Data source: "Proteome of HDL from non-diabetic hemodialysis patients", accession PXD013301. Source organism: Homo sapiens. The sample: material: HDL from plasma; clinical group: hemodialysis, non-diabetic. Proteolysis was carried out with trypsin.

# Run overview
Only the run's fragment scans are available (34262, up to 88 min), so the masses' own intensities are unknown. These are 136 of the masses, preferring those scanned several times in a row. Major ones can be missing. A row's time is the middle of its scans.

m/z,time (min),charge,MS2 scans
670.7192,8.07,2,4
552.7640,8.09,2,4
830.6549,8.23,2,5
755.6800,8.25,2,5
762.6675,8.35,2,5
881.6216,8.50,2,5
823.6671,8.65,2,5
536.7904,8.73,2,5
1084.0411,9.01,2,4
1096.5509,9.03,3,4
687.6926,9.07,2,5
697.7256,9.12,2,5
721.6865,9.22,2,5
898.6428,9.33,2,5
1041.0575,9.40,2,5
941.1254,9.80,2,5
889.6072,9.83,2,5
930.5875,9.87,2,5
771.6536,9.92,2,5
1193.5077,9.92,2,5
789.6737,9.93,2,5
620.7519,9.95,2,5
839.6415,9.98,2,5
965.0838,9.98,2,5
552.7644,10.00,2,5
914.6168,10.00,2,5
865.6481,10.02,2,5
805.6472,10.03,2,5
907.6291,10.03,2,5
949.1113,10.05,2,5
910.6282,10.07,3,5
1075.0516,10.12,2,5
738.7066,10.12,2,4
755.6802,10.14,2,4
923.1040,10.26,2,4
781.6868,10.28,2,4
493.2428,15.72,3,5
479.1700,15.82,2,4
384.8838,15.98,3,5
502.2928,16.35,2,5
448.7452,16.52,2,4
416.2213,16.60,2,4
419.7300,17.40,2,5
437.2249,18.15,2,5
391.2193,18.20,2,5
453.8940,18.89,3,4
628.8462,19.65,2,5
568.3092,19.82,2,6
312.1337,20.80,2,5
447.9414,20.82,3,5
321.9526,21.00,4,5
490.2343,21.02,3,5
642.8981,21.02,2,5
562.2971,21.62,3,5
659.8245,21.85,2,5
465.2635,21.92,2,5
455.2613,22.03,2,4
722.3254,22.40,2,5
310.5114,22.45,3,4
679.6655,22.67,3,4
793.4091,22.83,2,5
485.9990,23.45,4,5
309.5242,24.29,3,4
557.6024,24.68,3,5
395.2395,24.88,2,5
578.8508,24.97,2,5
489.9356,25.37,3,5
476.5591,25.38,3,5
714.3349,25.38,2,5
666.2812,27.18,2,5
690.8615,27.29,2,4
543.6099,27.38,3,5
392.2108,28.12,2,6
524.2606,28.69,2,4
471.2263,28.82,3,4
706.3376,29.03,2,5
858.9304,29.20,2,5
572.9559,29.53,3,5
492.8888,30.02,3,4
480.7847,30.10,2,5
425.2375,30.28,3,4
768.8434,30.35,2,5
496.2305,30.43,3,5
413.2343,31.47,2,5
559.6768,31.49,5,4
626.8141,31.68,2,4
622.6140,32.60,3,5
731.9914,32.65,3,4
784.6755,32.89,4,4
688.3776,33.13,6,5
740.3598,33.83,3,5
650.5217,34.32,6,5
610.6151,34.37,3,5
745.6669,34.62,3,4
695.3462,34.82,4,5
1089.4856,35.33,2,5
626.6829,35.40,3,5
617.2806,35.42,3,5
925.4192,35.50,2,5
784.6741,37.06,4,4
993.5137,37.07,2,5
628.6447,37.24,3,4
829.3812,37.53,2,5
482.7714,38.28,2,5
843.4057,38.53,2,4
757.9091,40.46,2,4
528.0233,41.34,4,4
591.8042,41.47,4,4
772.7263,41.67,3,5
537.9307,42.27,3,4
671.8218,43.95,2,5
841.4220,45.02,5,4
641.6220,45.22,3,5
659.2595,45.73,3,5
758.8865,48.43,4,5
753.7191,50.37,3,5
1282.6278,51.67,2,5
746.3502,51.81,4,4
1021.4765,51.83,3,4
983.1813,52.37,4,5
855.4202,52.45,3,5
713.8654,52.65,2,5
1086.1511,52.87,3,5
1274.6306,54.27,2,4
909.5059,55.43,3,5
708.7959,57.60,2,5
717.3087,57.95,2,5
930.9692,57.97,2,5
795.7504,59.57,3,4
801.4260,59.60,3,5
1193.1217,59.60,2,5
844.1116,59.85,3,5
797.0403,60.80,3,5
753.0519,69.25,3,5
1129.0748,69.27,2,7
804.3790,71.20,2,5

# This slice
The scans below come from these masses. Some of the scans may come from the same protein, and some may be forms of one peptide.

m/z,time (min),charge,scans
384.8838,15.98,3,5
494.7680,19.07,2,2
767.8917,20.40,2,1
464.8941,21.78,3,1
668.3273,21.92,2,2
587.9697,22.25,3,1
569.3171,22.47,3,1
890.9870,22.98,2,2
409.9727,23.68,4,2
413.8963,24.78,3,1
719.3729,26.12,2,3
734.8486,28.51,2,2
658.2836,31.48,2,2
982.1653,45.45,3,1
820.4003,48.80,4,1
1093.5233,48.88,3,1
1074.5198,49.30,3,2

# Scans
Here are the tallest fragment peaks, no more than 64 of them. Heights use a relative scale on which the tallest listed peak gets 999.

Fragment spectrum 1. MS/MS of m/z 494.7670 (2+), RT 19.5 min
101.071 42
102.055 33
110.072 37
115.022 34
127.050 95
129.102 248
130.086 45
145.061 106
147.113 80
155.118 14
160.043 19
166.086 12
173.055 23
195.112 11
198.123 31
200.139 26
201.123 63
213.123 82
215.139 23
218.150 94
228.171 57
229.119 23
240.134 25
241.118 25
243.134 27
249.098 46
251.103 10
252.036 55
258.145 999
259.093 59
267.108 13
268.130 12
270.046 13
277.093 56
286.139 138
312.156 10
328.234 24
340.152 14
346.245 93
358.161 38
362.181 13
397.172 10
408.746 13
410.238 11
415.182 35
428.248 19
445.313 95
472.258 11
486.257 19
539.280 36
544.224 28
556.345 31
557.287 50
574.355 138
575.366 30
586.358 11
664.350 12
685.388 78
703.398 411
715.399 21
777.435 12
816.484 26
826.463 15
Candidate sequences:
1) (cam)-DLEEVKAK (65%)
2) D(cam)LEEVKAK (25%)
Same sequence; the site is what is uncertain.
Interpreted peaks for the first candidate:
102.055	immonium E
129.102	y1-H2O
130.086	y1-NH3
145.061	a1
147.113	y1
173.055	b1
200.139	y2-H2O
201.123	y2-NH3
215.139	internal LE-CO
218.150	y2
228.171	internal VK
229.119	internal EV
243.134	internal LE
258.145	a2
259.093	internal EE
268.130	b2-H2O
286.139	b2
328.234	y3-H2O
340.152	internal EEV-H2O
346.245	y3
358.161	internal EEV
397.172	b3-H2O
408.746	y7^2
415.182	b3
428.248	internal EVKA
445.313	y4
486.257	prec-NH3^2
544.224	b4
556.345	y5-H2O
574.355	y5
685.388	y6-H2O
703.398	y6
816.484	y7

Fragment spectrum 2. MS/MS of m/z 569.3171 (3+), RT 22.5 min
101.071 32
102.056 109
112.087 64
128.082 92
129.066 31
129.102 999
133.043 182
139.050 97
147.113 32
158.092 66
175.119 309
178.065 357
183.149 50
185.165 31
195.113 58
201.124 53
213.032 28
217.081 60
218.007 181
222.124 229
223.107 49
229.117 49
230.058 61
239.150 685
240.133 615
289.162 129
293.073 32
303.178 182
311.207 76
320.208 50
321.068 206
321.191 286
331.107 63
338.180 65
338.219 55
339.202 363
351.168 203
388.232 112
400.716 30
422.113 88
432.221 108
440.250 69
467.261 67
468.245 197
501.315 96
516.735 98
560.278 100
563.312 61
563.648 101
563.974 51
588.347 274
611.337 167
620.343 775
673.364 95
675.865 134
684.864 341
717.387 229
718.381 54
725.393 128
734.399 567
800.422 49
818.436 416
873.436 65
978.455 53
Candidate sequences: not identified

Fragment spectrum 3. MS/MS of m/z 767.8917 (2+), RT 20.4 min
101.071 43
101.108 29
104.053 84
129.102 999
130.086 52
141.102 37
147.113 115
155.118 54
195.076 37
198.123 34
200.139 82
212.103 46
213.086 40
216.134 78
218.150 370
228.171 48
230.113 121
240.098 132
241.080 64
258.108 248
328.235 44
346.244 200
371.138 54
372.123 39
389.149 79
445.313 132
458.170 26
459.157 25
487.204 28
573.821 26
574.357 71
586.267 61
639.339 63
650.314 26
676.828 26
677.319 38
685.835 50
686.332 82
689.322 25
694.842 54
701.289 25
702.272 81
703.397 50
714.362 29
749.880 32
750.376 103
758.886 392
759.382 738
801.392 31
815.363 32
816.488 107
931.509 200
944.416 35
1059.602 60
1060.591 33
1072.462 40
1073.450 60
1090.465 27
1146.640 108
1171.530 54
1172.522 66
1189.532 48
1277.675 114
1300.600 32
Candidate sequences:
1) QEMSKDLEEVKAK (99%)
Interpreted peaks:
101.071	a1
101.108	immonium K
104.053	immonium M
129.102	y1-H2O
130.086	y1-NH3
147.113	y1
198.123	internal SK-H2O
200.139	y2-H2O
216.134	internal SK
218.150	y2
228.171	internal VK
230.113	a2
240.098	b2-H2O
241.080	b2-NH3
258.108	b2
328.235	y3-H2O
346.244	y3
371.138	b3-H2O
372.123	b3-NH3
389.149	b3
445.313	y4
458.170	b4-H2O
459.157	b4-NH3
487.204	internal DLEE
573.821	y10^2
574.357	y5
586.267	b5-H2O
639.339	y11^2
650.314	b11-H2O^2
685.835	b12-H2O^2
686.332	b12-NH3^2
694.842	b12^2
701.289	b6-H2O
702.272	b6-NH3
703.397	y6
758.886	prec-H2O^2
759.382	prec-NH3^2
815.363	b7-NH3
816.488	y7
931.509	y8
1059.602	y9
1072.462	b9-H2O
1073.450	b9-NH3
1090.465	b9
1146.640	y10
1171.530	b10-H2O
1172.522	b10-NH3
1189.532	b10
1277.675	y11
1300.600	b11-NH3

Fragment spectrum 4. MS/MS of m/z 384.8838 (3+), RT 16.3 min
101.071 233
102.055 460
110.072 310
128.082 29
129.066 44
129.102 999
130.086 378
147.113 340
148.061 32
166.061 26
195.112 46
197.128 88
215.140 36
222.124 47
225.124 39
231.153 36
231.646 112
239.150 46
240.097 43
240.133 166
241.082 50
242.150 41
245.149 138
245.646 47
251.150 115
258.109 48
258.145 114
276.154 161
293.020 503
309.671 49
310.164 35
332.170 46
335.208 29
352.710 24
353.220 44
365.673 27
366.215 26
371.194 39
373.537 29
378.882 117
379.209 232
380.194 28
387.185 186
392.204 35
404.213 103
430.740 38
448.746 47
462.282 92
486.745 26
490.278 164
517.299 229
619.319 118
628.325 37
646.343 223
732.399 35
Candidate sequences:
1) QKLHELQEK (99%)
Interpreted peaks:
101.071	a1
102.055	immonium E
110.072	immonium H
129.102	y1-H2O
130.086	y1-NH3
147.113	y1
239.150	b2-H2O
240.097	internal QE-H2O
240.133	b2-NH3
242.150	internal LQ
245.149	b4-H2O^2
245.646	b4-NH3^2
251.150	internal LH
258.109	internal QE
258.145	y2-H2O
276.154	y2
309.671	b5-H2O^2
310.164	b5-NH3^2
353.220	b3-NH3
366.215	b6-H2O^2
371.194	internal ELQ
378.882	prec-H2O^3
379.209	prec-NH3^3
380.194	internal LHE
387.185	y3-NH3
392.204	y6^2
404.213	y3
430.740	b7-NH3^2
448.746	y7^2
490.278	b4-NH3
517.299	y4
619.319	b5-NH3
628.325	y5-H2O
646.343	y5
732.399	b6-NH3

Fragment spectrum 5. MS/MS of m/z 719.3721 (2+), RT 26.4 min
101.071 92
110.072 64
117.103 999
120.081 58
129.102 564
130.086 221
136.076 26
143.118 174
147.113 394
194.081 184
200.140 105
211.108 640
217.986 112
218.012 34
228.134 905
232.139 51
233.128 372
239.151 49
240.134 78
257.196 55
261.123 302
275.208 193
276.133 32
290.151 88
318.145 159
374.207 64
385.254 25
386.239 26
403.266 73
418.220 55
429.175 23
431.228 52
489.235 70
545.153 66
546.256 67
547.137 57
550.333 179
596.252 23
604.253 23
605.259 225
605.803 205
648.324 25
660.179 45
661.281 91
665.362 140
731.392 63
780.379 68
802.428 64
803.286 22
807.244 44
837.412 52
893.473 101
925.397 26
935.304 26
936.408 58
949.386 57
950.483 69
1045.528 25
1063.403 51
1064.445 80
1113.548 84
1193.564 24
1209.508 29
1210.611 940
Candidate sequences:
1) VQPYLD(cam)DFQKK (70%)
Interpreted peaks:
101.071	immonium Q
120.081	immonium F
129.102	y1-H2O
130.086	y1-NH3
136.076	immonium Y
147.113	y1
200.140	a2
211.108	b2-NH3
228.134	b2
233.128	internal PY-CO
257.196	y2-H2O
261.123	internal PY
275.208	y2
276.133	internal FQ
374.207	internal PYL
385.254	y3-H2O
386.239	y3-NH3
403.266	y3
546.256	internal PYLD(cam)
550.333	y4
605.803	y9^2
661.281	internal PYLD(cam)D
665.362	y5
837.412	y6
1113.548	y8
1210.611	y9

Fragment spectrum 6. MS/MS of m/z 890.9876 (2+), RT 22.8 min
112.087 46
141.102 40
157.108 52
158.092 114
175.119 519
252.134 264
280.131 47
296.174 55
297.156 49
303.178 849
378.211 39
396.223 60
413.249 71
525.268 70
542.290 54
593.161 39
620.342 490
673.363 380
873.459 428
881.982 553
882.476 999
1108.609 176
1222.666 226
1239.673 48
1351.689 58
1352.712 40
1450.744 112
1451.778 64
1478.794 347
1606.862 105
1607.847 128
Candidate sequences:
1) QK(cam)VEPLRAELQEGAR (20%)
2) (cam)-QKVEPLRAELQEGAR (15%)
Same sequence; the site is what is uncertain.
Interpreted peaks for the first candidate:
112.087	immonium R-NH3
157.108	y1-H2O
158.092	y1-NH3
175.119	y1
296.174	b2-H2O
297.156	b2-NH3
303.178	y3
396.223	b3-NH3
413.249	b3
525.268	b4-NH3
542.290	b4
620.342	y11^2
673.363	y6
881.982	prec-H2O^2
882.476	prec-NH3^2
1108.609	b9
1222.666	y11-NH3
1239.673	y11
1351.689	y12-NH3
1450.744	y13-NH3
1478.794	b12
1606.862	b14

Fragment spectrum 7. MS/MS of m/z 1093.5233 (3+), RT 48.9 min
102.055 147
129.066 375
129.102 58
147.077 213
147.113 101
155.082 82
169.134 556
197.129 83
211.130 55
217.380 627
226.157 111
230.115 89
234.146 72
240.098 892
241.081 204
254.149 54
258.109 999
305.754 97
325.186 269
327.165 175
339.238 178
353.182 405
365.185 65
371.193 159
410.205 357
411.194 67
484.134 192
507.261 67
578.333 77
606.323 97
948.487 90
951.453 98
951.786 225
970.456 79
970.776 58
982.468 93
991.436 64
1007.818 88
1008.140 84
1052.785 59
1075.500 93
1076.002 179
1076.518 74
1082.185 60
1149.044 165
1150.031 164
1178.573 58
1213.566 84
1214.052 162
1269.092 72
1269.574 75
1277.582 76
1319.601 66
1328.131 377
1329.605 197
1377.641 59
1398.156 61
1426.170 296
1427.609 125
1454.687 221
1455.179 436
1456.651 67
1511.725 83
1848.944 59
Candidate sequences:
1) EQLGPVTQEFWDNLEK(cam)ETEGLRQEMSK (25%)
2) EQLGPVTQEFWDNLEKE(cam)TEGLRQEMSK (20%)
3) EQLGPVTQEFWDNLE(cam)KETEGLRQEMSK (15%)
4) EQLGPVTQEFWD(cam)NLEKETEGLRQEMSK (10%)
Same sequence; the site is what is uncertain.
Interpreted peaks for the first candidate:
102.055	a1
129.102	y1-H2O
147.113	y1
155.082	internal GP
169.134	internal PV-CO
197.129	internal PV
230.115	a2
234.146	y2
240.098	b2-H2O
241.081	b2-NH3
254.149	internal GPV
258.109	b2
353.182	b3-H2O
365.185	y3
371.193	b3
410.205	b4-H2O
411.194	b4-NH3
507.261	b5-H2O
606.323	b6-H2O
948.487	y8
982.468	b9
1007.818	y25^3
1075.500	y17^2
1076.002	y17^2 isotope
1149.044	y18^2
1178.573	y10
1213.566	y19^2
1269.092	y20-NH3^2
1277.582	y20^2
1319.601	y21-NH3^2
1328.131	y21^2
1377.641	y22^2
1426.170	y23^2
1454.687	y24^2
1455.179	y24^2 isotope
1848.944	y15

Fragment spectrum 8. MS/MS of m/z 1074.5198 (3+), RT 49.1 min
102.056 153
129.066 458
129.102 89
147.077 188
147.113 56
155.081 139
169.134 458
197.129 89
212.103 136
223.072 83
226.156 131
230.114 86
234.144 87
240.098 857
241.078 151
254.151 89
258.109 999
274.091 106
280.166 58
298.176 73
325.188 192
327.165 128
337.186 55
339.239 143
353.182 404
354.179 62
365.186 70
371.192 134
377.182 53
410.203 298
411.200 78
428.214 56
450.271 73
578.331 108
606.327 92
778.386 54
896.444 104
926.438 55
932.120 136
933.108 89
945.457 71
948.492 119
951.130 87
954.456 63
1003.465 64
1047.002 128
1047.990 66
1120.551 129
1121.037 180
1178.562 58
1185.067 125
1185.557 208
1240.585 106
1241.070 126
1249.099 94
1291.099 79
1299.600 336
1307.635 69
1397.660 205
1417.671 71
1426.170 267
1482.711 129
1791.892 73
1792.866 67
Candidate sequences:
1) EQLGPVTQEFWDNLEKETEGLRQEMSK (99%)
Interpreted peaks:
102.056	a1
129.102	y1-H2O
147.113	y1
155.081	internal GP
169.134	internal PV-CO
197.129	internal PV
230.114	a2
234.144	y2
240.098	b2-H2O
241.078	b2-NH3
254.151	internal GPV
258.109	b2
280.166	internal PVT-H2O
298.176	internal PVT
353.182	b3-H2O
365.186	y3
371.192	b3
410.203	b4-H2O
428.214	b4
606.327	b6-H2O
778.386	y6
896.444	y15^2
945.457	y16-NH3^2
948.492	y8
1047.002	y17^2
1120.551	y18^2
1178.562	y10
1185.067	y19^2
1240.585	y20-NH3^2
1249.099	y20^2
1291.099	y21-NH3^2
1299.600	y21^2
1307.635	y11
1397.660	y23^2
1417.671	y24-NH3^2
1426.170	y24^2
1482.711	y25^2
1791.892	y15

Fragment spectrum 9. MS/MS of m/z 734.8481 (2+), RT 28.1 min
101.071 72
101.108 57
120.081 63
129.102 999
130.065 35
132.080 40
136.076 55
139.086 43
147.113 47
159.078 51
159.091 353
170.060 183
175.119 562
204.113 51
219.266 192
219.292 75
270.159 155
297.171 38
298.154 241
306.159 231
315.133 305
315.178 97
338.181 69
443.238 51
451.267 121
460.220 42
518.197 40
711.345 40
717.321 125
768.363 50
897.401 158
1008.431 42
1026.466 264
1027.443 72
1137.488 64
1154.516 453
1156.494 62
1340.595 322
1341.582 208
Candidate sequences:
1) KWQEEME(cam)LYR (45%)
2) KWQEEM(cam)ELYR (15%)
3) KWQEE(cam)MELYR (10%)
Same sequence; the site is what is uncertain.
Interpreted peaks for the first candidate:
101.071	immonium Q
101.108	a1
136.076	immonium Y
159.091	immonium W
175.119	y1
297.171	b2-H2O
298.154	b2-NH3
315.178	b2
338.181	y2
443.238	b3
451.267	y3
768.363	y5
897.401	y6
1008.431	y7-H2O
1026.466	y7
1137.488	y8-NH3
1154.516	y8
1340.595	y9

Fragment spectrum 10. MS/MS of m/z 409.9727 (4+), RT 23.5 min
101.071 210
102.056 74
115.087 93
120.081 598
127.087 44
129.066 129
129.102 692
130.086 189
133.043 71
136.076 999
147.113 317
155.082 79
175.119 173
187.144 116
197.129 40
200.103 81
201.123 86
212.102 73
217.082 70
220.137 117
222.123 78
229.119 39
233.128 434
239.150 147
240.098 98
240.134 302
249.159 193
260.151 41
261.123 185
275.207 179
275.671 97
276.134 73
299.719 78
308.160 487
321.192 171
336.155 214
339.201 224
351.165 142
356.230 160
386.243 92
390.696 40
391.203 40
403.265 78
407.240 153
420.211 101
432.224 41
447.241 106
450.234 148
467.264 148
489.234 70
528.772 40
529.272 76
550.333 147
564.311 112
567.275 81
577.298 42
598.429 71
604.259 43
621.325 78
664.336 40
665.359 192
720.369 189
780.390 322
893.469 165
Candidate sequences:
1) (cam)-AKVQPYLDDFQKK (80%)
2) AK(cam)VQPYLDDFQKK (10%)
Same sequence; the site is what is uncertain.
Interpreted peaks for the first candidate:
101.071	a1
120.081	b2-H2O^2
129.066	b1
129.102	y1-H2O
130.086	y1-NH3
136.076	immonium Y
147.113	y1
201.123	internal LD-CO
229.119	internal LD
233.128	internal PY-CO
239.150	b2-H2O
240.134	b2-NH3
261.123	internal PY
275.207	y2
275.671	y4^2
276.134	internal FQ
339.201	b3-NH3
356.230	b3
386.243	y3-NH3
390.696	y6^2
403.265	y3
447.241	y7^2
467.264	b4-NH3
489.234	internal PYLD
528.772	y8^2
550.333	y4
564.311	b5-NH3
577.298	y9^2
604.259	internal PYLDD
665.359	y5
780.390	y6
893.469	y7

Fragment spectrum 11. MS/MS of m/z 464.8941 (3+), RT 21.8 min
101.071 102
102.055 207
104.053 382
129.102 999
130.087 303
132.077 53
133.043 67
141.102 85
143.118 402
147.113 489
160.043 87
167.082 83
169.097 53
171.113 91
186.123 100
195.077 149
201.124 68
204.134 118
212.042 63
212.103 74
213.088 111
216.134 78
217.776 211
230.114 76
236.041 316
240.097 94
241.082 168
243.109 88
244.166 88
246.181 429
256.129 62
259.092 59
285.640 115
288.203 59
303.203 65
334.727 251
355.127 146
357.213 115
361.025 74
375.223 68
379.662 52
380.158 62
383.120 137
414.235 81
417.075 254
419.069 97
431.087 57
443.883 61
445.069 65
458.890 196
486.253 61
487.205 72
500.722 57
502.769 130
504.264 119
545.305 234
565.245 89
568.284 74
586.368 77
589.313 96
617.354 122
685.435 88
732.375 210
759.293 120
Compared with scan 3, the neutral mass is about 142.11 Da lighter. Shared peaks include scan 3's y1. Moved by the same mass, divided by the ion's charge: that scan's y10^2 to 502.769 (y8^2 here), y11^2 to 568.284 (y9^2 here).
Candidate sequences:
1) QEMSK(cam)DLEEVK (70%)
Interpreted peaks:
101.071	a1
102.055	immonium E
104.053	immonium M
129.102	y1-H2O
130.087	y1-NH3
147.113	y1
230.114	a2
240.097	b2-H2O
241.082	b2-NH3
246.181	y2
357.213	y3-H2O
375.223	y3
379.662	b6-H2O^2
380.158	b6-NH3^2
414.235	internal K(cam)DL
458.890	prec-H2O^3
486.253	y4-H2O
487.205	internal DLEE
500.722	b8-H2O^2
502.769	y8^2
504.264	y4
565.245	b9-H2O^2
568.284	y9^2
617.354	y5
732.375	y6
759.293	b6-NH3

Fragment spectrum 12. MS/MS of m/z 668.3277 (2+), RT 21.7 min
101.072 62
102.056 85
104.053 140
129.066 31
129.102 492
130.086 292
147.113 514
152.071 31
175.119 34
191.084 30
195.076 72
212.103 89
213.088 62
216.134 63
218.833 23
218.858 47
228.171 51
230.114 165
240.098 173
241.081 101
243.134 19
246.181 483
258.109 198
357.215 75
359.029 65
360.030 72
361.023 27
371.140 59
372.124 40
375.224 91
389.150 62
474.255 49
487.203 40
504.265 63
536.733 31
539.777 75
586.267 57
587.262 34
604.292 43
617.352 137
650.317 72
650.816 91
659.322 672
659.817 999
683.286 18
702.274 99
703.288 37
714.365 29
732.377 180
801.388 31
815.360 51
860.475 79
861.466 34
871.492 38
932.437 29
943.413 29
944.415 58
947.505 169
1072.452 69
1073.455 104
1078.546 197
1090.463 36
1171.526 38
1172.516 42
Compared with scan 3, this peptide measures about 199.13 Da lighter. The peaks in common include that scan's b2, b3, b9 and y1. Shifted by that mass: scan 3's y4 to 246.181 (y2 here), y5 to 375.224 (y3 here), y6 to 504.265 (y4 here), y7 to 617.352 (y5 here), y8 to 732.377 (y6 here).
Candidate sequences:
1) QEMSKDLEEVK (99%)
Interpreted peaks:
101.072	a1
102.056	immonium E
104.053	immonium M
129.102	y1-H2O
130.086	y1-NH3
147.113	y1
216.134	internal SK
228.171	y2-H2O
230.114	a2
240.098	b2-H2O
241.081	b2-NH3
243.134	internal LE
246.181	y2
258.109	b2
357.215	y3-H2O
371.140	b3-H2O
372.124	b3-NH3
375.224	y3
389.150	b3
474.255	y8^2
487.203	internal DLEE
504.265	y4
536.733	b9-H2O^2
539.777	y9^2
586.267	b5-H2O
604.292	y10^2
617.352	y5
659.322	prec-H2O^2
659.817	prec-NH3^2
702.274	b6-NH3
714.365	y6-H2O
732.377	y6
815.360	b7-NH3
860.475	y7
943.413	b8-H2O
947.505	y8
1072.452	b9-H2O
1073.455	b9-NH3
1078.546	y9
1090.463	b9
1171.526	b10-H2O
1172.516	b10-NH3

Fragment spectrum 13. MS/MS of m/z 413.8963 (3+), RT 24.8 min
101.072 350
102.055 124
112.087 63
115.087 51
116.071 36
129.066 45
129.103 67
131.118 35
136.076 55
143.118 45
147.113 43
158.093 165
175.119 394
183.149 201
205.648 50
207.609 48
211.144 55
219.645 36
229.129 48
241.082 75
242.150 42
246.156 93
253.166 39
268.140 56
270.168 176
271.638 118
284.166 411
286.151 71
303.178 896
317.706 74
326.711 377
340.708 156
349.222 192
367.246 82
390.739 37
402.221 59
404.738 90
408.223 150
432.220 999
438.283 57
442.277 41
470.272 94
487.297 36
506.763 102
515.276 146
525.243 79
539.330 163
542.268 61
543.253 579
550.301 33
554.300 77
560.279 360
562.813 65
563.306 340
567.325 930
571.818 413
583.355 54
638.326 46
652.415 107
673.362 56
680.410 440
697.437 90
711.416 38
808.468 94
Candidate sequences:
1) PLRAELQEGAR (90%)
Interpreted peaks:
101.072	immonium Q
102.055	immonium E
112.087	immonium R-NH3
129.066	internal GA
158.093	y1-NH3
175.119	y1
183.149	a2
207.609	y4-H2O^2
211.144	b2
219.645	b4^2
229.129	y2-NH3
242.150	internal LQ
246.156	y2
271.638	y5-H2O^2
284.166	b5^2
286.151	y3-NH3
303.178	y3
340.708	b6^2
367.246	b3
404.738	b7^2
408.223	prec-NH3^3
432.220	y4
438.283	b4
470.272	internal LRAE
506.763	y9-NH3^2
515.276	y9^2
539.330	a5
542.268	y5-H2O
543.253	y5-NH3
550.301	b5-NH3
560.279	y5
562.813	y10-H2O^2
563.306	y10-NH3^2
567.325	b5
571.818	y10^2
652.415	a6
673.362	y6
680.410	b6
808.468	b7

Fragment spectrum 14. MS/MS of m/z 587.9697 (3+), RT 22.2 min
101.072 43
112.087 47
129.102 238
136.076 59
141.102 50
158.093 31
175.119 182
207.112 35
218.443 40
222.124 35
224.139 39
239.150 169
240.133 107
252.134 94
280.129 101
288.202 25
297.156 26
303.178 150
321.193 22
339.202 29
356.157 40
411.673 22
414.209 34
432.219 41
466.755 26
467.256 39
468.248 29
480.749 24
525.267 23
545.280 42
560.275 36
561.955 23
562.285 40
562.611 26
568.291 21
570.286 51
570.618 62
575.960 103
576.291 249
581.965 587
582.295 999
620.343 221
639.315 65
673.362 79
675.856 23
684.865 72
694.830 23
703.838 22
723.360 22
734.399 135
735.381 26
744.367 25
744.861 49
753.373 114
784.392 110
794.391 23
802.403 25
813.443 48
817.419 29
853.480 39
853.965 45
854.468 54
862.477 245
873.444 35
Compared with scan 13, this peptide measures about 522.22 Da heavier. Recurring here: that scan's y1, y3, y4, y5 and y6. Shifted by that mass, divided by the ion's charge: scan 13's b4^2 to 480.749 (b8^2 here).
Candidate sequences:
1) QKVEPLRAELQEGAR, carrying a calcium ion in place of two protons (+37.947 Da) at an undetermined site (90%)
Interpreted peaks:
101.072	a1
112.087	immonium R-NH3
158.093	y1-NH3
175.119	y1
239.150	b2-H2O
240.133	b2-NH3
303.178	y3
339.202	b3-NH3
414.209	y4-H2O
432.219	y4
480.749	b8^2
545.280	y14^3
560.275	y5
581.965	prec-H2O^3
582.295	prec-NH3^3
620.343	y11^2
673.362	y6
694.830	y12-H2O^2
703.838	y12^2
744.367	y13-H2O^2
744.861	y13-NH3^2
753.373	y13^2
784.392	y7-H2O
794.391	b14^2
802.403	y7
817.419	y14^2
873.444	y8

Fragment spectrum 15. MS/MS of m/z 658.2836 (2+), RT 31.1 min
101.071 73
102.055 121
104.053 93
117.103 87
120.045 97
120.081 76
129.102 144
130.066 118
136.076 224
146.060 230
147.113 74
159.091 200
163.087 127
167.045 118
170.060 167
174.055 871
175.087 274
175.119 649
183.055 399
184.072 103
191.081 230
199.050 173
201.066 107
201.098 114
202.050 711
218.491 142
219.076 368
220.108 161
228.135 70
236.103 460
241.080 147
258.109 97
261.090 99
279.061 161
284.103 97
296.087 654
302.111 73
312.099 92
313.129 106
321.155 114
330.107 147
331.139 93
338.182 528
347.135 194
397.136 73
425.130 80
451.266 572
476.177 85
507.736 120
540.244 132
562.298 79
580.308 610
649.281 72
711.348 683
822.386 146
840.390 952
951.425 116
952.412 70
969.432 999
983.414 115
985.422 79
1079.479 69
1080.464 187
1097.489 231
Candidate sequences:
1) W(diox)QEEMELYR (90%)
Interpreted peaks:
101.071	immonium Q
102.055	immonium E
104.053	immonium M
136.076	immonium Y
159.091	immonium W
175.119	y1
191.081	a1
258.109	internal QE
261.090	internal EM
321.155	y2-NH3
330.107	b2-NH3
338.182	y2
347.135	b2
451.266	y3
476.177	b3
540.244	y8-H2O^2
562.298	y4-H2O
580.308	y4
649.281	prec-H2O^2
711.348	y5
822.386	y6-H2O
840.390	y6
951.425	y7-H2O
952.412	y7-NH3
969.432	y7
1079.479	y8-H2O
1080.464	y8-NH3
1097.489	y8

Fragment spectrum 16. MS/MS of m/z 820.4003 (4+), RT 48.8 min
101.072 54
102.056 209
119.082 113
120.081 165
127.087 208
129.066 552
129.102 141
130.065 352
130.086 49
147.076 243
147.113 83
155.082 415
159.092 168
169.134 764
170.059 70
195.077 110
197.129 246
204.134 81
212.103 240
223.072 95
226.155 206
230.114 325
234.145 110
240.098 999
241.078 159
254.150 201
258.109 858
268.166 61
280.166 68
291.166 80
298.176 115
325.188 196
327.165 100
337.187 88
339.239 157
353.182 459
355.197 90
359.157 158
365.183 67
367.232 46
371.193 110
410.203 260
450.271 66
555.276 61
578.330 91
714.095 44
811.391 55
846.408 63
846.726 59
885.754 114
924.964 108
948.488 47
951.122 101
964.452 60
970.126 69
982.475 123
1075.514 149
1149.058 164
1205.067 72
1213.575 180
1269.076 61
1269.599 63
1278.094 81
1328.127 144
Candidate sequences:
1) EQLGPVTQEFWDNLEK(cam)ETEGLRQEMSK (20%)
2) EQLGPVTQEFWDNLEKETE(cam)GLRQEMSK (15%)
3) EQLGPVTQEFWDNLE(cam)KETEGLRQEMSK (15%)
4) EQLGPVTQEFWDNLEKE(cam)TEGLRQEMSK (15%)
Same sequence; the site is what is uncertain.
Interpreted peaks for the first candidate:
101.072	immonium Q
102.056	a1
120.081	immonium F
127.087	internal GP-CO
129.102	y1-H2O
130.086	y1-NH3
147.113	y1
155.082	internal GP
159.092	immonium W
169.134	internal PV-CO
197.129	internal PV
230.114	a2
234.145	y2
240.098	b2-H2O
241.078	b2-NH3
254.150	internal GPV
258.109	b2
268.166	internal LGP
280.166	internal PVT-H2O
298.176	internal PVT
353.182	b3-H2O
355.197	internal GPVT
359.157	internal TQE
365.183	y3
367.232	internal LGPV
371.193	b3
410.203	b4-H2O
555.276	internal PVTQE
811.391	y13^2
885.754	y21^3
924.964	y15^2
948.488	y8
951.122	y23^3
970.126	y24^3
982.475	b9
1075.514	y17^2
1149.058	y18^2
1205.067	y19-NH3^2
1213.575	y19^2
1269.076	y20-NH3^2
1328.127	y21^2

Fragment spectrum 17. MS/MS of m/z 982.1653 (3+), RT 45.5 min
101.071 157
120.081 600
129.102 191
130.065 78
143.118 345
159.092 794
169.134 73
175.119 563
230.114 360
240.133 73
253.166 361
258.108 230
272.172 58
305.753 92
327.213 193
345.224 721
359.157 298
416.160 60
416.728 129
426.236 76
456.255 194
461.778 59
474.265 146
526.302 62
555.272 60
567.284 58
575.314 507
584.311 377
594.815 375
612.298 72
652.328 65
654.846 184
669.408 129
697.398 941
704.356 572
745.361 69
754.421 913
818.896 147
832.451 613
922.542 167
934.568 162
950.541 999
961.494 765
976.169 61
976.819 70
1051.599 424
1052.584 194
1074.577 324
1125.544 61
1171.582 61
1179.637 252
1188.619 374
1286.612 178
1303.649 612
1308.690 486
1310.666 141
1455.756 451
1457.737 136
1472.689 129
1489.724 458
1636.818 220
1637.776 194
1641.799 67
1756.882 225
Candidate sequences:
1) (cam)-LREQLGPVTQEFWDNLEKETEGLR (70%)
Interpreted peaks:
101.071	immonium Q
120.081	immonium F
143.118	a1
159.092	immonium W
175.119	y1
230.114	internal TQ
258.108	internal EQ
327.213	b2
345.224	y3
359.157	internal TQE
416.728	y7^2
426.236	b7^2
456.255	b3
474.265	y4
526.302	b9^2
555.272	internal PVTQE
567.284	b4-NH3
575.314	y5
584.311	b4
594.815	y10^2
652.328	y11^2
654.846	b11^2
669.408	a5
697.398	b5
704.356	y6
745.361	y12^2
754.421	b6
818.896	y13^2
832.451	y7
922.542	a8
950.541	b8
961.494	y8
976.169	prec-H2O^3
1074.577	y9
1171.582	y10-NH3
1179.637	b10
1188.619	y10
1286.612	y11-NH3
1303.649	y11
1308.690	b11
1455.756	b12
1472.689	y12-NH3
1489.724	y12

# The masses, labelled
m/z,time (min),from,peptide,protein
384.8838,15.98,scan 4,QKLHELQEK,APOA1
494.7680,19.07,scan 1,(cam)-DLEEVKAK (site uncertain),APOA1
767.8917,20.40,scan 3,QEMSKDLEEVKAK,APOA1
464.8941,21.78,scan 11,QEMSK(cam)DLEEVK (uncertain),"APOA1, if the peptide is right"
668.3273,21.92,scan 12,QEMSKDLEEVK,APOA1
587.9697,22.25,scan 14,"QKVEPLRAELQEGAR plus a calcium ion in place of two protons (+37.947 Da), site not determined",APOA1
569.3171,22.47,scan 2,unlabelled,-
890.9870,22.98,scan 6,QK(cam)VEPLRAELQEGAR (only a guess),"APOA1, if the peptide is right"
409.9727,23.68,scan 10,(cam)-AKVQPYLDDFQKK (site uncertain),APOA1
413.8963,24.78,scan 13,PLRAELQEGAR,APOA1
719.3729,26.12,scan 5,VQPYLD(cam)DFQKK (uncertain),"APOA1, if the peptide is right"
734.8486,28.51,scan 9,KWQEEME(cam)LYR (only a guess),"APOA1, if the peptide is right"
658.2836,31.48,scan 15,W(diox)QEEMELYR,APOA1
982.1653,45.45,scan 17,(cam)-LREQLGPVTQEFWDNLEKETEGLR (uncertain),"APOA1, if the peptide is right"
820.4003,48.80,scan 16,EQLGPVTQEFWDNLEK(cam)ETEGLRQEMSK (only a guess),"APOA1, if the peptide is right"
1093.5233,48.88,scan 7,EQLGPVTQEFWDNLEK(cam)ETEGLRQEMSK (only a guess),"APOA1, if the peptide is right"
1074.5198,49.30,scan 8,EQLGPVTQEFWDNLEKETEGLRQEMSK,APOA1

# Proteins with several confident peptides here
- Scans 1, 3, 4, 8, 10, 12, 13, 14 and 15: 9 peptides of Apolipoprotein A-I (APOA1, P02647). These scans cover residues 86-164 of its 267 residues. Scans 5, 6, 7, 9, 11, 16 and 17 may belong here too.